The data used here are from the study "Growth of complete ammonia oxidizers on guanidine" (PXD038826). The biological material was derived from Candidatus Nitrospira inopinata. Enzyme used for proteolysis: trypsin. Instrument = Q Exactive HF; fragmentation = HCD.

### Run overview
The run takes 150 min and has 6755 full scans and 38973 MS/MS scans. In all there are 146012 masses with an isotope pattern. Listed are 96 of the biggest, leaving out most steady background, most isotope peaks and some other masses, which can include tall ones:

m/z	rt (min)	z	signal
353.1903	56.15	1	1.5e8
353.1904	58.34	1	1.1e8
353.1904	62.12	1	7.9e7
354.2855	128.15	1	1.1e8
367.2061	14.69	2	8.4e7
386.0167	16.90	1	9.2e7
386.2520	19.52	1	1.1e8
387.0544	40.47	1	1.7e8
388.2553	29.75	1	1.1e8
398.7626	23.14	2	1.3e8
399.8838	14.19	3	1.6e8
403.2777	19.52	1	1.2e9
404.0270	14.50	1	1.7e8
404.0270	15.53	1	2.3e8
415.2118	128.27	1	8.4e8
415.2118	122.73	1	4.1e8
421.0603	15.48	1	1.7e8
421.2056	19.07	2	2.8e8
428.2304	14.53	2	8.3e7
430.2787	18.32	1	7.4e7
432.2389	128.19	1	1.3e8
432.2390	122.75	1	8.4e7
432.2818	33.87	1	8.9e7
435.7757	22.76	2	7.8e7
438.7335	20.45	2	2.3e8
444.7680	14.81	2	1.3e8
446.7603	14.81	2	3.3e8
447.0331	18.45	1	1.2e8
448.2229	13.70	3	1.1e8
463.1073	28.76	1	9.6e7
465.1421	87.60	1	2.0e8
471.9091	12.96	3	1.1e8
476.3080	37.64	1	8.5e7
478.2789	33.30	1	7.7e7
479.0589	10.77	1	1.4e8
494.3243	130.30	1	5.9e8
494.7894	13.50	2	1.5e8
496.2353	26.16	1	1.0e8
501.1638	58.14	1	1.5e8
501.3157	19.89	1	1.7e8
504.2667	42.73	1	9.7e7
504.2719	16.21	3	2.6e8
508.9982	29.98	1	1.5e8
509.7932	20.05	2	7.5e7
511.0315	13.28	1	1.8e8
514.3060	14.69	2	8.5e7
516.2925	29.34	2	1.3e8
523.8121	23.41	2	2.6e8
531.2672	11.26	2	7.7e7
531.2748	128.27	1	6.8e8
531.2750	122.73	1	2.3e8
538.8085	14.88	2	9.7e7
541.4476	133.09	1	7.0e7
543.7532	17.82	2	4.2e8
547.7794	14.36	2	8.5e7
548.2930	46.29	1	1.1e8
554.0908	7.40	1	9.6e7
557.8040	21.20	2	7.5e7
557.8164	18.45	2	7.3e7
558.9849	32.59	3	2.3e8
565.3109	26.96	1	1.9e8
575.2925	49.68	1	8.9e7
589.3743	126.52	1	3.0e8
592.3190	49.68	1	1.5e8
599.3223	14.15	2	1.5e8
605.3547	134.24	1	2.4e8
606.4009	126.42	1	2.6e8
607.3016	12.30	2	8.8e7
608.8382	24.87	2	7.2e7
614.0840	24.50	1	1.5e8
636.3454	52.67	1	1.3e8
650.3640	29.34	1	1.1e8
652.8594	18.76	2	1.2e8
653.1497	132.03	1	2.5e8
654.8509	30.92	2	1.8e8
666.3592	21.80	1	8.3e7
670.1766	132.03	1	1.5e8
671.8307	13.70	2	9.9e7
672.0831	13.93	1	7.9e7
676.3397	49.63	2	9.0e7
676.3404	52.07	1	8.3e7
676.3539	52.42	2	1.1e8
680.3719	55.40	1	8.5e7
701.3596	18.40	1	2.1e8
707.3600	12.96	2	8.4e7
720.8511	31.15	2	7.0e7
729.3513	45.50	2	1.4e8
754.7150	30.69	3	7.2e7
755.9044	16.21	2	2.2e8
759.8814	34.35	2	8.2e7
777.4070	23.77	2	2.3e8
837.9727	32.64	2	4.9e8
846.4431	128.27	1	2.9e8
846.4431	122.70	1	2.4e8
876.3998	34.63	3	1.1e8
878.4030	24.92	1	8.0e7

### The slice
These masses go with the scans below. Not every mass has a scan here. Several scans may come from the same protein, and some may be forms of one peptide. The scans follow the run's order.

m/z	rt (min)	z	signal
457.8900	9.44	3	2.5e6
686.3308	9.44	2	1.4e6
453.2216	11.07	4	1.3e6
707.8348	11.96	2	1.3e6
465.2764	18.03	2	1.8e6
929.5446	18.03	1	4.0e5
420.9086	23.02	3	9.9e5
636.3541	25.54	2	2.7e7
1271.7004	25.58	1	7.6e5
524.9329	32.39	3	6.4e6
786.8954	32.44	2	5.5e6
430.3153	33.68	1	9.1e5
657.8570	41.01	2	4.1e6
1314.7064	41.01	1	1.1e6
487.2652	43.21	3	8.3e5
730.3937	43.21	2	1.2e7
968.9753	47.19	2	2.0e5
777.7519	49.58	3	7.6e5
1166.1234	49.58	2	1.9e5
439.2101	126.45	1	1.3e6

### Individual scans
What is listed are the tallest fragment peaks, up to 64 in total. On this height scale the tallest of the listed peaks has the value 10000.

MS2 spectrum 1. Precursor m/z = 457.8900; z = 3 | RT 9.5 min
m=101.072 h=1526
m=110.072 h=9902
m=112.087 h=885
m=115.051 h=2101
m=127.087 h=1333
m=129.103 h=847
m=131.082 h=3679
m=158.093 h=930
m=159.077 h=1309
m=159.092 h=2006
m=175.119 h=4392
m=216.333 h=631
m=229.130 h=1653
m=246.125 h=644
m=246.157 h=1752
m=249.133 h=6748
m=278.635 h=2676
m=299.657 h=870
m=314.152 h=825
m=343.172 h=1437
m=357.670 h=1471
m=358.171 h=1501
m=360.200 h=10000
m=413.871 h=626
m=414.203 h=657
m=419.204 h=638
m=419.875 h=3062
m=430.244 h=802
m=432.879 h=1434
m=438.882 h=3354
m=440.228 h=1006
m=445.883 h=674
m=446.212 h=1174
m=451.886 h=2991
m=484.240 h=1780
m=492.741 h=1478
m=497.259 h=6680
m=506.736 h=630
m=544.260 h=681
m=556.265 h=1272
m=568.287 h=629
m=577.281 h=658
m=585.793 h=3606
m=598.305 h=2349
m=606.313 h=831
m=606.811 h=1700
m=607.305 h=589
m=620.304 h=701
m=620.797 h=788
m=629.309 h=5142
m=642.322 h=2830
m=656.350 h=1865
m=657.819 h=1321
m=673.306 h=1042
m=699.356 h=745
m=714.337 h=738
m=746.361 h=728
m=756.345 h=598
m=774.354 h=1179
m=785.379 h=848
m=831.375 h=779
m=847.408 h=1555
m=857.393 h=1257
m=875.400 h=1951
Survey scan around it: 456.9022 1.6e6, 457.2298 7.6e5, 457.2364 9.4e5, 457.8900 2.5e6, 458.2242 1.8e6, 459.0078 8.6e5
Peak annotations: 110.072 [imm(H)], 112.087 [imm(R-NH3)], 115.051 [b2+], 158.093 [y1-NH3+], 159.092 [imm(W)], 175.119 [y1+], 229.130 [y2-NH3+], 246.157 [y2+], 249.133 [y4++], 299.657 [y5++], 343.172 [y3-NH3+], 360.200 [y3+], 419.875 [y10+++], 438.882 [y11+++], 451.886 [precursor-H2O+++], 484.240 [y8-NH3++], 497.259 [y4+], 506.736 [b9++], 544.260 [b5+], 577.281 [y9-NH3++], 585.793 [y9++], 598.305 [y5+], 620.304 [y10-H2O++], 620.797 [y10-NH3++], 629.309 [y10++], 657.819 [y11++], 673.306 [b6+], 699.356 [y6+], 746.361 [a7+], 756.345 [b7-H2O+], 774.354 [b7+], 847.408 [a8+], 857.393 [b8-H2O+], 875.400 [b8+]
Best candidate: GGSWRETTHNAR (prob. 0.99)

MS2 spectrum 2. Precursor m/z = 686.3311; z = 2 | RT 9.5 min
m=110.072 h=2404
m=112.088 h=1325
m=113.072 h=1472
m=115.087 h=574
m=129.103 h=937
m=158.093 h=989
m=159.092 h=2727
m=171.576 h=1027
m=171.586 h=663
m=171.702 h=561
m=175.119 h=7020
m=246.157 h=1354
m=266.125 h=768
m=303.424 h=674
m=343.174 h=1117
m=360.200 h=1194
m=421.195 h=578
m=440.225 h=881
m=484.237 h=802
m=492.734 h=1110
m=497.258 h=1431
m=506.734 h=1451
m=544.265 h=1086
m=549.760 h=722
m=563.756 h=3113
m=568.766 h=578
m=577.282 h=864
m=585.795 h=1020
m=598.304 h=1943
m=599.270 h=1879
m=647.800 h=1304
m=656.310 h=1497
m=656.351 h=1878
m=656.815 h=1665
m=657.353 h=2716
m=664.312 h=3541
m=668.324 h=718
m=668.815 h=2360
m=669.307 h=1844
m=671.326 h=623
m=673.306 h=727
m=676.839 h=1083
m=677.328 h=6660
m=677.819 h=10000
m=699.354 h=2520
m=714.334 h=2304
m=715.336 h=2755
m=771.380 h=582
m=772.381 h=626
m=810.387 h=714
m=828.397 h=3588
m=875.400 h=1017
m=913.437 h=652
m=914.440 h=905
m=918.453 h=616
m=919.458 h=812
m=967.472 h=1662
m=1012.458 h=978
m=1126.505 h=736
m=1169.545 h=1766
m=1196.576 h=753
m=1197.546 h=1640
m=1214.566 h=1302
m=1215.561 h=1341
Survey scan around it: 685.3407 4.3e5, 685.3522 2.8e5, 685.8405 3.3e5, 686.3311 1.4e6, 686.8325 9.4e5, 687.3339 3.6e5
Same neutral mass as scan 1, at another charge and at about the same time. Shared peaks include that scan's b9++, y1+, y2+, y3+, y4+, y5+, y6+ and y9++.
Peak annotations: 110.072 [imm(H)], 112.088 [imm(R-NH3)], 158.093 [y1-NH3+], 159.092 [imm(W)], 175.119 [y1+], 246.157 [y2+], 343.174 [y3-NH3+], 360.200 [y3+], 484.237 [y8-NH3++], 497.258 [y4+], 506.734 [b9++], 544.265 [b5+], 563.756 [b10++], 577.282 [y9-NH3++], 585.795 [y9++], 598.304 [y5+], 599.270 [b11++], 673.306 [b6+], 677.328 [precursor-H2O++], 677.819 [precursor-NH3++], 699.354 [y6+], 810.387 [y7-H2O+], 828.397 [y7+], 875.400 [b8+], 967.472 [y8-NH3+], 1012.458 [b9+], 1126.505 [b10+], 1169.545 [a11+], 1197.546 [b11+]
Best candidate: GGSWRETTHNAR (prob. 0.99)

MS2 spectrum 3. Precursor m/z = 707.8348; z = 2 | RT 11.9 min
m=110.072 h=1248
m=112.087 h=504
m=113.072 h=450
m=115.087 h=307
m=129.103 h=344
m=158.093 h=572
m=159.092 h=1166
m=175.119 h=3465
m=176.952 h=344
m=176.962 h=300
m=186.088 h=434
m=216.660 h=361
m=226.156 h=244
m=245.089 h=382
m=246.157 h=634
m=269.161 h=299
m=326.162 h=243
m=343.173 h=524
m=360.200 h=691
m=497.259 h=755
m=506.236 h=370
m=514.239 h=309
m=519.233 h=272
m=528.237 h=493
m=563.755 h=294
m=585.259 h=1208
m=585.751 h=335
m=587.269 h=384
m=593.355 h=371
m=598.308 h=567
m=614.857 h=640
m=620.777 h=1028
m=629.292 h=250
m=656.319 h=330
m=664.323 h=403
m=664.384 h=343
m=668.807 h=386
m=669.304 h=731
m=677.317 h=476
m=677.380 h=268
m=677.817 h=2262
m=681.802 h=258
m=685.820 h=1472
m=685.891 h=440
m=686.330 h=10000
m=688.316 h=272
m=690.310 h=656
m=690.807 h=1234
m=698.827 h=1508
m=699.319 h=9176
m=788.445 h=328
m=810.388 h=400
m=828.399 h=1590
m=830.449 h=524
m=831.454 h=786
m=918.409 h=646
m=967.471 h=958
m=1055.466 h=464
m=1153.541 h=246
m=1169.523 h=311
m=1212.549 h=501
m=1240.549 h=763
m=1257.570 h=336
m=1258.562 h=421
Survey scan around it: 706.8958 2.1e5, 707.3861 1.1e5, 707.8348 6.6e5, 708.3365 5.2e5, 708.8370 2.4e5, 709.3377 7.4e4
Relative to scan 1, this peptide measures about 43.01 Da heavier. Recurring here: scan 1's y1+, y2+, y3+, y4+ and y5+. Shifted by that mass, divided by the ion's charge: scan 1's b5+ to 587.269, b8+ to 918.409, b9++ to 528.237.
Peak annotations: 110.072 [imm(H)], 112.087 [imm(R-NH3)], 158.093 [y1-NH3+], 159.092 [imm(W)], 175.119 [y1+], 186.088 [NA internal], 245.089 [b3+], 246.157 [y2+], 343.173 [y3-NH3+], 360.200 [y3+], 497.259 [y4+], 519.233 [b9-H2O++], 528.237 [b9++], 585.259 [b10++], 587.269 [b5+], 598.308 [y5+], 620.777 [b11++], 698.827 [precursor-H2O++], 699.319 [precursor-NH3++], 810.388 [y7-H2O+], 828.399 [y7+], 918.409 [b8+], 967.471 [y8-NH3+], 1055.466 [b9+], 1212.549 [a11+], 1240.549 [b11+]
Best candidate: (+43.01)-GGSWRETTHNAR (prob. 0.75)

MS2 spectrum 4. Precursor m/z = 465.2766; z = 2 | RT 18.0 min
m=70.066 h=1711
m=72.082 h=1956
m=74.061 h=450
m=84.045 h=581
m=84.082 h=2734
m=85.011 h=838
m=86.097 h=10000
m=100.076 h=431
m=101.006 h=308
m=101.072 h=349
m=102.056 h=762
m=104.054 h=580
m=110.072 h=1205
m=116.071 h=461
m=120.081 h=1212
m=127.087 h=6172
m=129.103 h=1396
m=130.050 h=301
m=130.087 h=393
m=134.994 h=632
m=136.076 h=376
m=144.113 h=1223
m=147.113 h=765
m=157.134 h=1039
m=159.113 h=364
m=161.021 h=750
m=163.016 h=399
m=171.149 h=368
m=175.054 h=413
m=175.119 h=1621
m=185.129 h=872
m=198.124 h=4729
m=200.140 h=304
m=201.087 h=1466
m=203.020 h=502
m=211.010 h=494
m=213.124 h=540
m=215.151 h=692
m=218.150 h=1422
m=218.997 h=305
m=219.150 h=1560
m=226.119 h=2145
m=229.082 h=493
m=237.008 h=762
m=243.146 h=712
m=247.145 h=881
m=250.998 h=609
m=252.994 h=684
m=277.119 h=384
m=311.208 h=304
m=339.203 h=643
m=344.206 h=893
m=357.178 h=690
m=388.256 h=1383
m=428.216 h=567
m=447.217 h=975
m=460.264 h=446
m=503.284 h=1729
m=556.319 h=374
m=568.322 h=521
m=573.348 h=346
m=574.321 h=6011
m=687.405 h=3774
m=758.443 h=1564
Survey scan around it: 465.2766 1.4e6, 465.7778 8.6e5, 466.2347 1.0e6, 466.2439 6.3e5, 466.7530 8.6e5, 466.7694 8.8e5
Peak annotations: 84.082 [imm(K-NH3)], 86.097 [imm(L/I)], 129.103 [y1-H2O+], 130.087 [y1-NH3+], 144.113 [a1+], 147.113 [y1+], 157.134 [AI-CO internal], 185.129 [AI internal], 200.140 [y2-H2O+], 215.151 [a2+], 218.150 [y2+], 226.119 [b2-NH3+], 243.146 [b2+], 339.203 [b3-NH3+], 344.206 [y7++], 357.178 [IADG internal], 388.256 [y4+], 503.284 [y5+], 574.321 [y6+], 687.405 [y7+], 758.443 [y8+]
Best candidate: K(+43.01)AIADGLAK (prob. 0.90)

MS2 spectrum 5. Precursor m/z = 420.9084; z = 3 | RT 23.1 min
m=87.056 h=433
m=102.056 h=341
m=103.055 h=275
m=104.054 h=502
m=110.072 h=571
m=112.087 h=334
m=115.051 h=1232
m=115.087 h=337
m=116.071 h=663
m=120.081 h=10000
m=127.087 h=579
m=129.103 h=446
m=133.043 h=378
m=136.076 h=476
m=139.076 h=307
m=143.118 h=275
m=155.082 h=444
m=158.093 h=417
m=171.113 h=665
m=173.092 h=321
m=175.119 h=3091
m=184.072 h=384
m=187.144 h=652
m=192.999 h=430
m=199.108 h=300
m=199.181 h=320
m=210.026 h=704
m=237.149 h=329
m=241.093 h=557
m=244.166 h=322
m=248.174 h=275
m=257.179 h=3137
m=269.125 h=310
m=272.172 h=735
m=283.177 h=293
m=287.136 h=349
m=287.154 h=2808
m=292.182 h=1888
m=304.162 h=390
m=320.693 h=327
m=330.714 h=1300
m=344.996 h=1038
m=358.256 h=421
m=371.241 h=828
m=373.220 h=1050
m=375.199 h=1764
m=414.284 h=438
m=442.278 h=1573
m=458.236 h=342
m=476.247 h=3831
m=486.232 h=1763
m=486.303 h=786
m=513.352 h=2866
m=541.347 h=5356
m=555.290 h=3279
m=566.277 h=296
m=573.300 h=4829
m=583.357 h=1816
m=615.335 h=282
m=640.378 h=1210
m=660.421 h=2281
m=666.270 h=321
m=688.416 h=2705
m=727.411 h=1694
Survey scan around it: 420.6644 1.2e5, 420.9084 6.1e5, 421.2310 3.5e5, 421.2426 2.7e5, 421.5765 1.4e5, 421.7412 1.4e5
Peak annotations: 102.056 [imm(E)], 112.087 [imm(R-NH3)], 120.081 [imm(F)], 143.118 [AV-CO internal], 155.082 [TA-H2O internal], 158.093 [y1-NH3+], 171.113 [AV internal], 173.092 [TA internal], 175.119 [y1+], 187.144 [a2+], 199.108 [PT internal], 287.136 [y2-NH3+], 287.154 [y5++], 304.162 [y2+], 371.241 [b3+], 375.199 [y3+], 414.284 [a4+], 442.278 [b4+], 458.236 [y4-H2O+], 476.247 [y4+], 513.352 [a5+], 541.347 [b5+], 555.290 [y5-H2O+], 573.300 [y5+], 660.421 [a6+], 688.416 [b6+]
Best candidate: TLRAVFPTAER (prob. 0.99)

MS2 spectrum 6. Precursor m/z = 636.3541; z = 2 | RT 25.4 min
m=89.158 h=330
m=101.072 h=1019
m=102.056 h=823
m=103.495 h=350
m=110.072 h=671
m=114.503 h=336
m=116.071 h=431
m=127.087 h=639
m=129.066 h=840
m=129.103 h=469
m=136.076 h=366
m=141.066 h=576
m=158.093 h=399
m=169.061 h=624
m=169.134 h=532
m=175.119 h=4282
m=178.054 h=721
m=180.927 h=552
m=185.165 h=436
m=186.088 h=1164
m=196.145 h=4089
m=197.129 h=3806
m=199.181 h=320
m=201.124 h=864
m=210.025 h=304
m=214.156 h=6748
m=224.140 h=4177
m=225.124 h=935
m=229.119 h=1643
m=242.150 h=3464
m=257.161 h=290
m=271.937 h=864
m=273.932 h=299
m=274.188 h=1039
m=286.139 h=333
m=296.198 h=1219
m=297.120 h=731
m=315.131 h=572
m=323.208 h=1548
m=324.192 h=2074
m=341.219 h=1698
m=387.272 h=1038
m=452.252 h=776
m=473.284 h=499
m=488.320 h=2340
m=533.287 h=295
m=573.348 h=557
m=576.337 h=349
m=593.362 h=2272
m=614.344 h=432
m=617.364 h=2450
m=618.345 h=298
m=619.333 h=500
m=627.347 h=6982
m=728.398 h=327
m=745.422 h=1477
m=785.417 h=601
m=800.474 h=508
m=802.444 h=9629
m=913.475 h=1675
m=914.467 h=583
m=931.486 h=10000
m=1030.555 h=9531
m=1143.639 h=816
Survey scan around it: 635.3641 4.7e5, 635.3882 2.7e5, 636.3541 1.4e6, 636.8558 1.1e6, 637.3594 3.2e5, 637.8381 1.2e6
Peak annotations: 101.072 [a1+], 102.056 [imm(E)], 158.093 [y1-NH3+], 175.119 [y1+], 186.088 [GQ internal], 201.124 [VE-CO internal], 214.156 [a2+], 224.140 [b2-H2O+], 225.124 [b2-NH3+], 229.119 [VE internal], 242.150 [b2+], 257.161 [y2-NH3+], 274.188 [y2+], 286.139 [VEG internal], 297.120 [EGQ-H2O internal], 315.131 [EGQ internal], 323.208 [b3-H2O+], 324.192 [b3-NH3+], 341.219 [b3+], 387.272 [y3+], 452.252 [b4-H2O+], 488.320 [y4+], 617.364 [y5+], 627.347 [precursor-H2O++], 728.398 [y6-NH3+], 745.422 [y6+], 785.417 [y7-NH3+], 802.444 [y7+], 913.475 [y8-H2O+], 914.467 [y8-NH3+], 931.486 [y8+], 1030.555 [y9+], 1143.639 [y10+]
Best candidate: QLVEGQETLVR (prob. 0.99)

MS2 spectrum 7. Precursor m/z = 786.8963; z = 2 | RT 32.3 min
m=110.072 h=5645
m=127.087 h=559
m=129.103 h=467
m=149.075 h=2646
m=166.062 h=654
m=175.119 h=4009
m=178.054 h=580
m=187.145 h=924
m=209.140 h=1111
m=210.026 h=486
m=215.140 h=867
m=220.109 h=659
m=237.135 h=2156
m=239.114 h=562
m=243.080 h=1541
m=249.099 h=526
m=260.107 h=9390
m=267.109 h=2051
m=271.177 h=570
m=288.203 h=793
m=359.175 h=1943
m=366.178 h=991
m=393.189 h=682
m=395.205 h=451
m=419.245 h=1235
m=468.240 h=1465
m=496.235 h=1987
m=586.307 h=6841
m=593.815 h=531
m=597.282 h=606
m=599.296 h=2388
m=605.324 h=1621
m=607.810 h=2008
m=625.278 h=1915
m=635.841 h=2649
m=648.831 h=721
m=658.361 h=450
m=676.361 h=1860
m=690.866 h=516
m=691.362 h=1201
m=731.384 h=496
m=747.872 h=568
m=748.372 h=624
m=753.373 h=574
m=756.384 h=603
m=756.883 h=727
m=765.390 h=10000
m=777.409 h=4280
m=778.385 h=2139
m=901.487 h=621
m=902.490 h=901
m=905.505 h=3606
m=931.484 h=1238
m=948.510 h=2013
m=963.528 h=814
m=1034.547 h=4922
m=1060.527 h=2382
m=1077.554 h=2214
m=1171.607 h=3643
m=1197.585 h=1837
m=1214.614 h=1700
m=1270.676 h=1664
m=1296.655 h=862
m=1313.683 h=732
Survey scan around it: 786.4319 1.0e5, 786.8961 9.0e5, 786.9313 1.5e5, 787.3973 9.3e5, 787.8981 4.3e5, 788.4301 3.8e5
Peak annotations: 110.072 [imm(H)], 175.119 [y1+], 209.140 [VH-CO internal], 237.135 [VH internal], 239.114 [HE-CO internal], 243.080 [b2-NH3+], 249.099 [HE-H2O internal], 260.107 [b2+], 267.109 [HE internal], 271.177 [y2-NH3+], 288.203 [y2+], 359.175 [b3+], 366.178 [VHE internal], 419.245 [y3+], 468.240 [a4+], 496.235 [b4+], 597.282 [a5+], 599.296 [y9-NH3++], 605.324 [y4+], 607.810 [y9++], 625.278 [b5+], 648.831 [y10-NH3++], 676.361 [y5+], 777.409 [y6+], 778.385 [precursor-NH3++], 931.484 [y7-NH3+], 948.510 [y7+], 1060.527 [y8-NH3+], 1077.554 [y8+], 1197.585 [y9-NH3+], 1214.614 [y9+], 1296.655 [y10-NH3+], 1313.683 [y10+]
Best candidate: MQVHEK(+43.01)TAWMLR (prob. 0.90)

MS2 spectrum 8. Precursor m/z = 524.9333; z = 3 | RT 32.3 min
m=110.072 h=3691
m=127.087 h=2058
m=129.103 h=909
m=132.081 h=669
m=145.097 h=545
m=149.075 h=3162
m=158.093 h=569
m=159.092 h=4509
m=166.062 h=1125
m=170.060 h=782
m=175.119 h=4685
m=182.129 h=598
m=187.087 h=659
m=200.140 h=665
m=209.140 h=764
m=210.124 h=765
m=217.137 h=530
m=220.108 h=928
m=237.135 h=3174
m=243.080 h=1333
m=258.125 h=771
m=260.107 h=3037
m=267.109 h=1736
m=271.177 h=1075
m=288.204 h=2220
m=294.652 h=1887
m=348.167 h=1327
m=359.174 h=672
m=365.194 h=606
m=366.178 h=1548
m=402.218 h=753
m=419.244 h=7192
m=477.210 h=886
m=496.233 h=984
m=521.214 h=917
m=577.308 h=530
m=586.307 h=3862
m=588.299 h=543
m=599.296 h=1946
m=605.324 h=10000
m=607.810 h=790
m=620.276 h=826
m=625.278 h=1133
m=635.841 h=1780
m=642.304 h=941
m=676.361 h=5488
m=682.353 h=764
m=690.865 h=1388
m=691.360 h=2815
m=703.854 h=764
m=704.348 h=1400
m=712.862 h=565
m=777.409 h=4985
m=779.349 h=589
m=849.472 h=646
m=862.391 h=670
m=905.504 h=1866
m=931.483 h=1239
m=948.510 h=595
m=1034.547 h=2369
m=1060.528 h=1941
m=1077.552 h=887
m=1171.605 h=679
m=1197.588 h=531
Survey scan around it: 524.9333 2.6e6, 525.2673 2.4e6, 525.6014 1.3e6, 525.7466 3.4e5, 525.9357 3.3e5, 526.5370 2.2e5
Same neutral mass as scan 7, at another charge and at about the same time. Recurring here: scan 7's y2+, y3+, y4+, y5+, y6+, y7+, y8+ and y9++.
Peak annotations: 110.072 [imm(H)], 158.093 [y1-NH3+], 159.092 [imm(W)], 175.119 [y1+], 209.140 [VH-CO internal], 210.124 [y3++], 237.135 [VH internal], 243.080 [b2-NH3+], 258.125 [AW internal], 260.107 [b2+], 267.109 [HE internal], 271.177 [y2-NH3+], 288.204 [y2+], 294.652 [y4-NH3++], 348.167 [VHE-H2O internal], 359.174 [b3+], 365.194 [QVH internal], 366.178 [VHE internal], 402.218 [y3-NH3+], 419.244 [y3+], 496.233 [b4+], 588.299 [y4-NH3+], 599.296 [y9-NH3++], 605.324 [y4+], 607.810 [y9++], 625.278 [b5+], 676.361 [y5+], 712.862 [y11-NH3++], 777.409 [y6+], 779.349 [b6-NH3+], 931.483 [y7-NH3+], 948.510 [y7+], 1060.528 [y8-NH3+], 1077.552 [y8+], 1197.588 [y9-NH3+]
Best candidate: MQVHEK(+43.01)TAWMLR (prob. 0.90)

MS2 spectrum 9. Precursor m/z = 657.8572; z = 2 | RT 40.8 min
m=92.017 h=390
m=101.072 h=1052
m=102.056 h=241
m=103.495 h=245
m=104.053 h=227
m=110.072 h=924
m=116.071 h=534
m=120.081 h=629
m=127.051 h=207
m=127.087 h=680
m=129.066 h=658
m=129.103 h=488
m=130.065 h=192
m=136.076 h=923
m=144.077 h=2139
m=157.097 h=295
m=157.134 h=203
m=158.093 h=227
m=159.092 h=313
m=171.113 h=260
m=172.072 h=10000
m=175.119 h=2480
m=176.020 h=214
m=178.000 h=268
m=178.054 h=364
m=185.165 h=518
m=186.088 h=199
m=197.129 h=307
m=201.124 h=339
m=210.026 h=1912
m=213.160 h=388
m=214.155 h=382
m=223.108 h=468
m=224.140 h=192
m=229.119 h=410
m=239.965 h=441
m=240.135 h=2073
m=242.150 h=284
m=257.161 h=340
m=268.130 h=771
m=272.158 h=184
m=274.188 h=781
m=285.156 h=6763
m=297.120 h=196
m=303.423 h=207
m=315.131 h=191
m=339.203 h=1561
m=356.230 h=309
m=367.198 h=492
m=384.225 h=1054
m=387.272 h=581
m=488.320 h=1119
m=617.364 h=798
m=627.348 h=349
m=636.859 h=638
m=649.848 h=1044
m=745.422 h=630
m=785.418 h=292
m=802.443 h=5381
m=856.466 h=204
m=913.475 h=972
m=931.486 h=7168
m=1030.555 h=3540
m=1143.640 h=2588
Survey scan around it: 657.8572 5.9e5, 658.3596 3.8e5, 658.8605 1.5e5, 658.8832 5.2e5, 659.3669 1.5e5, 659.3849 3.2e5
Relative to scan 6, the neutral mass is about 43.01 Da heavier. Shared peaks include scan 6's y3+, y4+, y5+, y6+, y7+, y8+, y9+ and y10+. Moved by the same mass: that scan's b2+ to 285.156, b3+ to 384.225.
Peak annotations: 101.072 [imm(Q)], 102.056 [imm(E)], 144.077 [a1+], 158.093 [y1-NH3+], 172.072 [b1+], 175.119 [y1+], 185.165 [LV-CO internal], 186.088 [GQ internal], 201.124 [VE-CO internal], 213.160 [LV internal], 229.119 [VE internal], 257.161 [a2+], 268.130 [b2-NH3+], 274.188 [y2+], 285.156 [b2+], 297.120 [EGQ-H2O internal], 315.131 [EGQ internal], 356.230 [a3+], 367.198 [b3-NH3+], 384.225 [b3+], 387.272 [y3+], 488.320 [y4+], 617.364 [y5+], 745.422 [y6+], 785.418 [y7-NH3+], 802.443 [y7+], 913.475 [y8-H2O+], 931.486 [y8+], 1030.555 [y9+], 1143.640 [y10+]
Best candidate: (+43.01)-QLVEGQETLVR (prob. 0.90)

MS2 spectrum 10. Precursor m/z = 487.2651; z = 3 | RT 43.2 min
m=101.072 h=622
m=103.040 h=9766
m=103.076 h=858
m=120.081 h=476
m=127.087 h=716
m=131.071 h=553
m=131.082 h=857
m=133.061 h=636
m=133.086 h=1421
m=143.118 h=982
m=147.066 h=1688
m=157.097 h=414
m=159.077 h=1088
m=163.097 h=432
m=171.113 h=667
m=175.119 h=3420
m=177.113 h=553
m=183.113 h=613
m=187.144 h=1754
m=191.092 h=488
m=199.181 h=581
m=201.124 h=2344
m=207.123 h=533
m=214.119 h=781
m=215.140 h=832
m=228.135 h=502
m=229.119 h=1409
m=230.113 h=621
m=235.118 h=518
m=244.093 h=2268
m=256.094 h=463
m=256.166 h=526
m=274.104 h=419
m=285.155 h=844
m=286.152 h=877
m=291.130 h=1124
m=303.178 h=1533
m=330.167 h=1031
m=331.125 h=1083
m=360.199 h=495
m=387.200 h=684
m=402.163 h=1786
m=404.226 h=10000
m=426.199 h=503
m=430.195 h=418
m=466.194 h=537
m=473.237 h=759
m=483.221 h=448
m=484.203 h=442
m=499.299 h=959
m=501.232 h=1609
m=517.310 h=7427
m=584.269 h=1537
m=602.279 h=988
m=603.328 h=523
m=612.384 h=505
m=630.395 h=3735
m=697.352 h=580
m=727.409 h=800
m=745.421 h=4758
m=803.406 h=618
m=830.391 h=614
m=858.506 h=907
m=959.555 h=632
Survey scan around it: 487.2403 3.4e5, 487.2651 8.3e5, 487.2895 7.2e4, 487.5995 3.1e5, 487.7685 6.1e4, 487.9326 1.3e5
Peak annotations: 101.072 [imm(Q)], 131.082 [a2+], 159.077 [b2+], 175.119 [y1+], 183.113 [VT-H2O internal], 187.144 [TI-CO internal], 201.124 [VT internal], 215.140 [TI internal], 228.135 [QV internal], 229.119 [ID internal], 230.113 [TQ internal], 244.093 [DQ internal], 256.094 [b3-H2O+], 274.104 [b3+], 286.152 [y2-NH3+], 303.178 [y2+], 330.167 [TID internal], 331.125 [SDQ internal], 387.200 [y3-NH3+], 402.163 [b4+], 404.226 [y3+], 430.195 [SDQV internal], 473.237 [a5+], 483.221 [b5-H2O+], 484.203 [b5-NH3+], 499.299 [y4-H2O+], 501.232 [b5+], 517.310 [y4+], 584.269 [b6-H2O+], 602.279 [b6+], 612.384 [y5-H2O+], 630.395 [y5+], 697.352 [b7-H2O+], 727.409 [y6-H2O+], 745.421 [y6+], 830.391 [b8+], 858.506 [y7+], 959.555 [y8+]
Best candidate: ASDQVTIDLLTQR (prob. 0.99)

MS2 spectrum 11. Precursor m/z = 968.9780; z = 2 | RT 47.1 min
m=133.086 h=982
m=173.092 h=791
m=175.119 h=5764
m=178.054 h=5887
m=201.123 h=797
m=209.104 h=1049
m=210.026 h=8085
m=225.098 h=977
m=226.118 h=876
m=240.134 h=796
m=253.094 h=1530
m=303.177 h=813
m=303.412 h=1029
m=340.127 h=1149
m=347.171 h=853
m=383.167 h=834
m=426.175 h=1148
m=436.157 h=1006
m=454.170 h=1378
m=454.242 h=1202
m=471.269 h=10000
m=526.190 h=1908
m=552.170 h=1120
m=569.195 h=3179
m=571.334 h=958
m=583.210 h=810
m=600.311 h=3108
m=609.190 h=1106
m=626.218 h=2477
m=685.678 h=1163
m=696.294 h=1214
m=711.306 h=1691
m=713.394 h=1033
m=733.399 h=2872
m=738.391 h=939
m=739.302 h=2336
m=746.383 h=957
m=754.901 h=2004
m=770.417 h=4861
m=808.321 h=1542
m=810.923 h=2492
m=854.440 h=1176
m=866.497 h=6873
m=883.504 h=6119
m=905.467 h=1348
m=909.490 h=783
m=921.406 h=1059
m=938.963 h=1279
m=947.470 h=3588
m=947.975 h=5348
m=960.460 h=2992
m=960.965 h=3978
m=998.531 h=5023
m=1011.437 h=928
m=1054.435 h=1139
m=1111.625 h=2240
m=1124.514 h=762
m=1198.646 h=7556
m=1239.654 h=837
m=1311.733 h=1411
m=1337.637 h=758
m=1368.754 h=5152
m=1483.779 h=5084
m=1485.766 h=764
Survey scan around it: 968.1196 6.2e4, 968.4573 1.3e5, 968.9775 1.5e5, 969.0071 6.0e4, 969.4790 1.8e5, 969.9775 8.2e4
Peak annotations: 175.119 [y1+], 201.123 [LS internal], 225.098 [SH internal], 303.177 [y2+], 454.242 [y4-NH3+], 471.269 [y4+], 552.170 [b5-NH3+], 569.195 [b5+], 600.311 [y5+], 609.190 [b6-NH3+], 626.218 [b6+], 711.306 [a7+], 713.394 [y6+], 739.302 [b7+], 770.417 [y7+], 808.321 [b8-H2O+], 883.504 [y8+], 921.406 [b9-H2O+], 960.460 [precursor-NH3++], 960.965 [precursor-NH3++ 13C], 998.531 [y9+], 1198.646 [y11+], 1311.733 [y12+], 1337.637 [b13+], 1368.754 [y13+]
Best candidate: GE(+43.99)SHNGLSIDLGIEPAQR (prob. 0.85)

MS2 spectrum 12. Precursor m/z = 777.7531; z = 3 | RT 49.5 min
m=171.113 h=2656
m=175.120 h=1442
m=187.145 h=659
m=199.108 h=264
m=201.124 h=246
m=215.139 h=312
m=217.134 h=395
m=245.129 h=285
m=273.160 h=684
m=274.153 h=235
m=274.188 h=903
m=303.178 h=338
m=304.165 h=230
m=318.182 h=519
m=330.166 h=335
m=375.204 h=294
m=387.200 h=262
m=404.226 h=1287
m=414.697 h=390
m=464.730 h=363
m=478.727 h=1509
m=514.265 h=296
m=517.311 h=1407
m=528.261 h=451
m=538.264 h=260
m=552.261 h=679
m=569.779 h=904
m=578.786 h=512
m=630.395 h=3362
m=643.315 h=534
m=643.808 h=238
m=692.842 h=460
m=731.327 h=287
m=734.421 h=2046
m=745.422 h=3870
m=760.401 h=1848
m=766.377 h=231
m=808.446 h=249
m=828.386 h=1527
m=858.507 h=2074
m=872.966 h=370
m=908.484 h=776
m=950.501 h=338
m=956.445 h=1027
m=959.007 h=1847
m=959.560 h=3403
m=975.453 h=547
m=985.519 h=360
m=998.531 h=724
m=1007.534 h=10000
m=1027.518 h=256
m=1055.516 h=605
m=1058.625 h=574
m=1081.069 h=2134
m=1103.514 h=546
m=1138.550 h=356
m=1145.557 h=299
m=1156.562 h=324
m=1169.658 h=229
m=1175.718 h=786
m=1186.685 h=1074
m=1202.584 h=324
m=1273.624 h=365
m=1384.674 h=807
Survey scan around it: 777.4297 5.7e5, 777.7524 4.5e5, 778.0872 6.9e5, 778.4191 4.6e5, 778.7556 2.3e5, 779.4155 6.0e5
Relative to scan 10, this peptide measures about 871.46 Da heavier. Shared peaks include scan 10's y1+, y2+, y3+, y4+, y5+, y6+, y7+ and y8+. Shifted by that mass: scan 10's b3+ to 1145.557 (b11+ here), b4+ to 1273.624 (b12+ here).
Peak annotations: 171.113 [b2+], 175.120 [y1+], 187.145 [TI-CO internal], 199.108 [PT internal], 201.124 [VT internal], 215.139 [TI internal], 217.134 [FP-CO internal], 245.129 [FP internal], 303.178 [y2+], 318.182 [b3+], 330.166 [TID internal], 387.200 [y3-NH3+], 404.226 [y3+], 517.311 [y4+], 630.395 [y5+], 745.422 [y6+], 808.446 [y14++], 858.507 [y7+], 872.966 [y15++], 908.484 [y16++], 950.501 [y17-NH3++], 959.007 [y17++], 959.560 [y8+], 998.531 [y18-H2O++], 1007.534 [y18++], 1058.625 [y9+], 1081.069 [y19++], 1145.557 [b11+], 1169.658 [y10-NH3+], 1186.685 [y10+], 1273.624 [b12+]
Best candidate: AVFPTAERASDQVTIDLLTQR (prob. 0.99)

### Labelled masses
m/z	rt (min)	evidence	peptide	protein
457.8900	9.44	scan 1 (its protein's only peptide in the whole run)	GGSWRETTHNAR	Sulfatase-modifying factor enzyme-like domain-containing protein (A0A0S4KYG3) (rests on one peptide)
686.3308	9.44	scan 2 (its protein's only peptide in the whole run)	GGSWRETTHNAR	Sulfatase-modifying factor enzyme-like domain-containing protein (A0A0S4KYG3) (rests on one peptide)
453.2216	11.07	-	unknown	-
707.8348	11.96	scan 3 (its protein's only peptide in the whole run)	(+43.01)-GGSWRETTHNAR (uncertain)	Sulfatase-modifying factor enzyme-like domain-containing protein (A0A0S4KYG3), if the peptide is right (rests on one peptide)
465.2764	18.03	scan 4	K(+43.01)AIADGLAK	Ferritin/DPS domain-containing protein (A0A0S4KTB6)
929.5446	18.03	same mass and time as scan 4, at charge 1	K(+43.01)AIADGLAK	Ferritin/DPS domain-containing protein (A0A0S4KTB6)
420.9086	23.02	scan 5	TLRAVFPTAER	Ferritin/DPS domain-containing protein (A0A0S4KTB6)
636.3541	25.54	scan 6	QLVEGQETLVR	Ferritin/DPS domain-containing protein (A0A0S4KTB6)
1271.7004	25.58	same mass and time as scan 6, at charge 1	QLVEGQETLVR	Ferritin/DPS domain-containing protein (A0A0S4KTB6)
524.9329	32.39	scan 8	MQVHEK(+43.01)TAWMLR	Ferritin/DPS domain-containing protein (A0A0S4KTB6)
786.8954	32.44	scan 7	MQVHEK(+43.01)TAWMLR	Ferritin/DPS domain-containing protein (A0A0S4KTB6)
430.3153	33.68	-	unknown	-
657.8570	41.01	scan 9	(+43.01)-QLVEGQETLVR	Ferritin/DPS domain-containing protein (A0A0S4KTB6)
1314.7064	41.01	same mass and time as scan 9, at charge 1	(+43.01)-QLVEGQETLVR	Ferritin/DPS domain-containing protein (A0A0S4KTB6)
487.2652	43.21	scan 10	ASDQVTIDLLTQR	Ferritin/DPS domain-containing protein (A0A0S4KTB6)
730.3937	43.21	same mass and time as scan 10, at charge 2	ASDQVTIDLLTQR	Ferritin/DPS domain-containing protein (A0A0S4KTB6)
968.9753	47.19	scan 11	GE(+43.99)SHNGLSIDLGIEPAQR	Ferritin/DPS domain-containing protein (A0A0S4KTB6)
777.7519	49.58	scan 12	AVFPTAERASDQVTIDLLTQR	Ferritin/DPS domain-containing protein (A0A0S4KTB6)
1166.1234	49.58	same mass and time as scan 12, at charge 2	AVFPTAERASDQVTIDLLTQR	Ferritin/DPS domain-containing protein (A0A0S4KTB6)
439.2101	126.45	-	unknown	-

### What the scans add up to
- Scans 4, 5, 6, 7, 8, 9, 10, 11 and 12: 7 peptides of Ferritin/DPS domain-containing protein (NITINOP_1435, A0A0S4KTB6, Candidatus Nitrospira). These scans cover residues 10-36 and 120-166 of its 170 residues.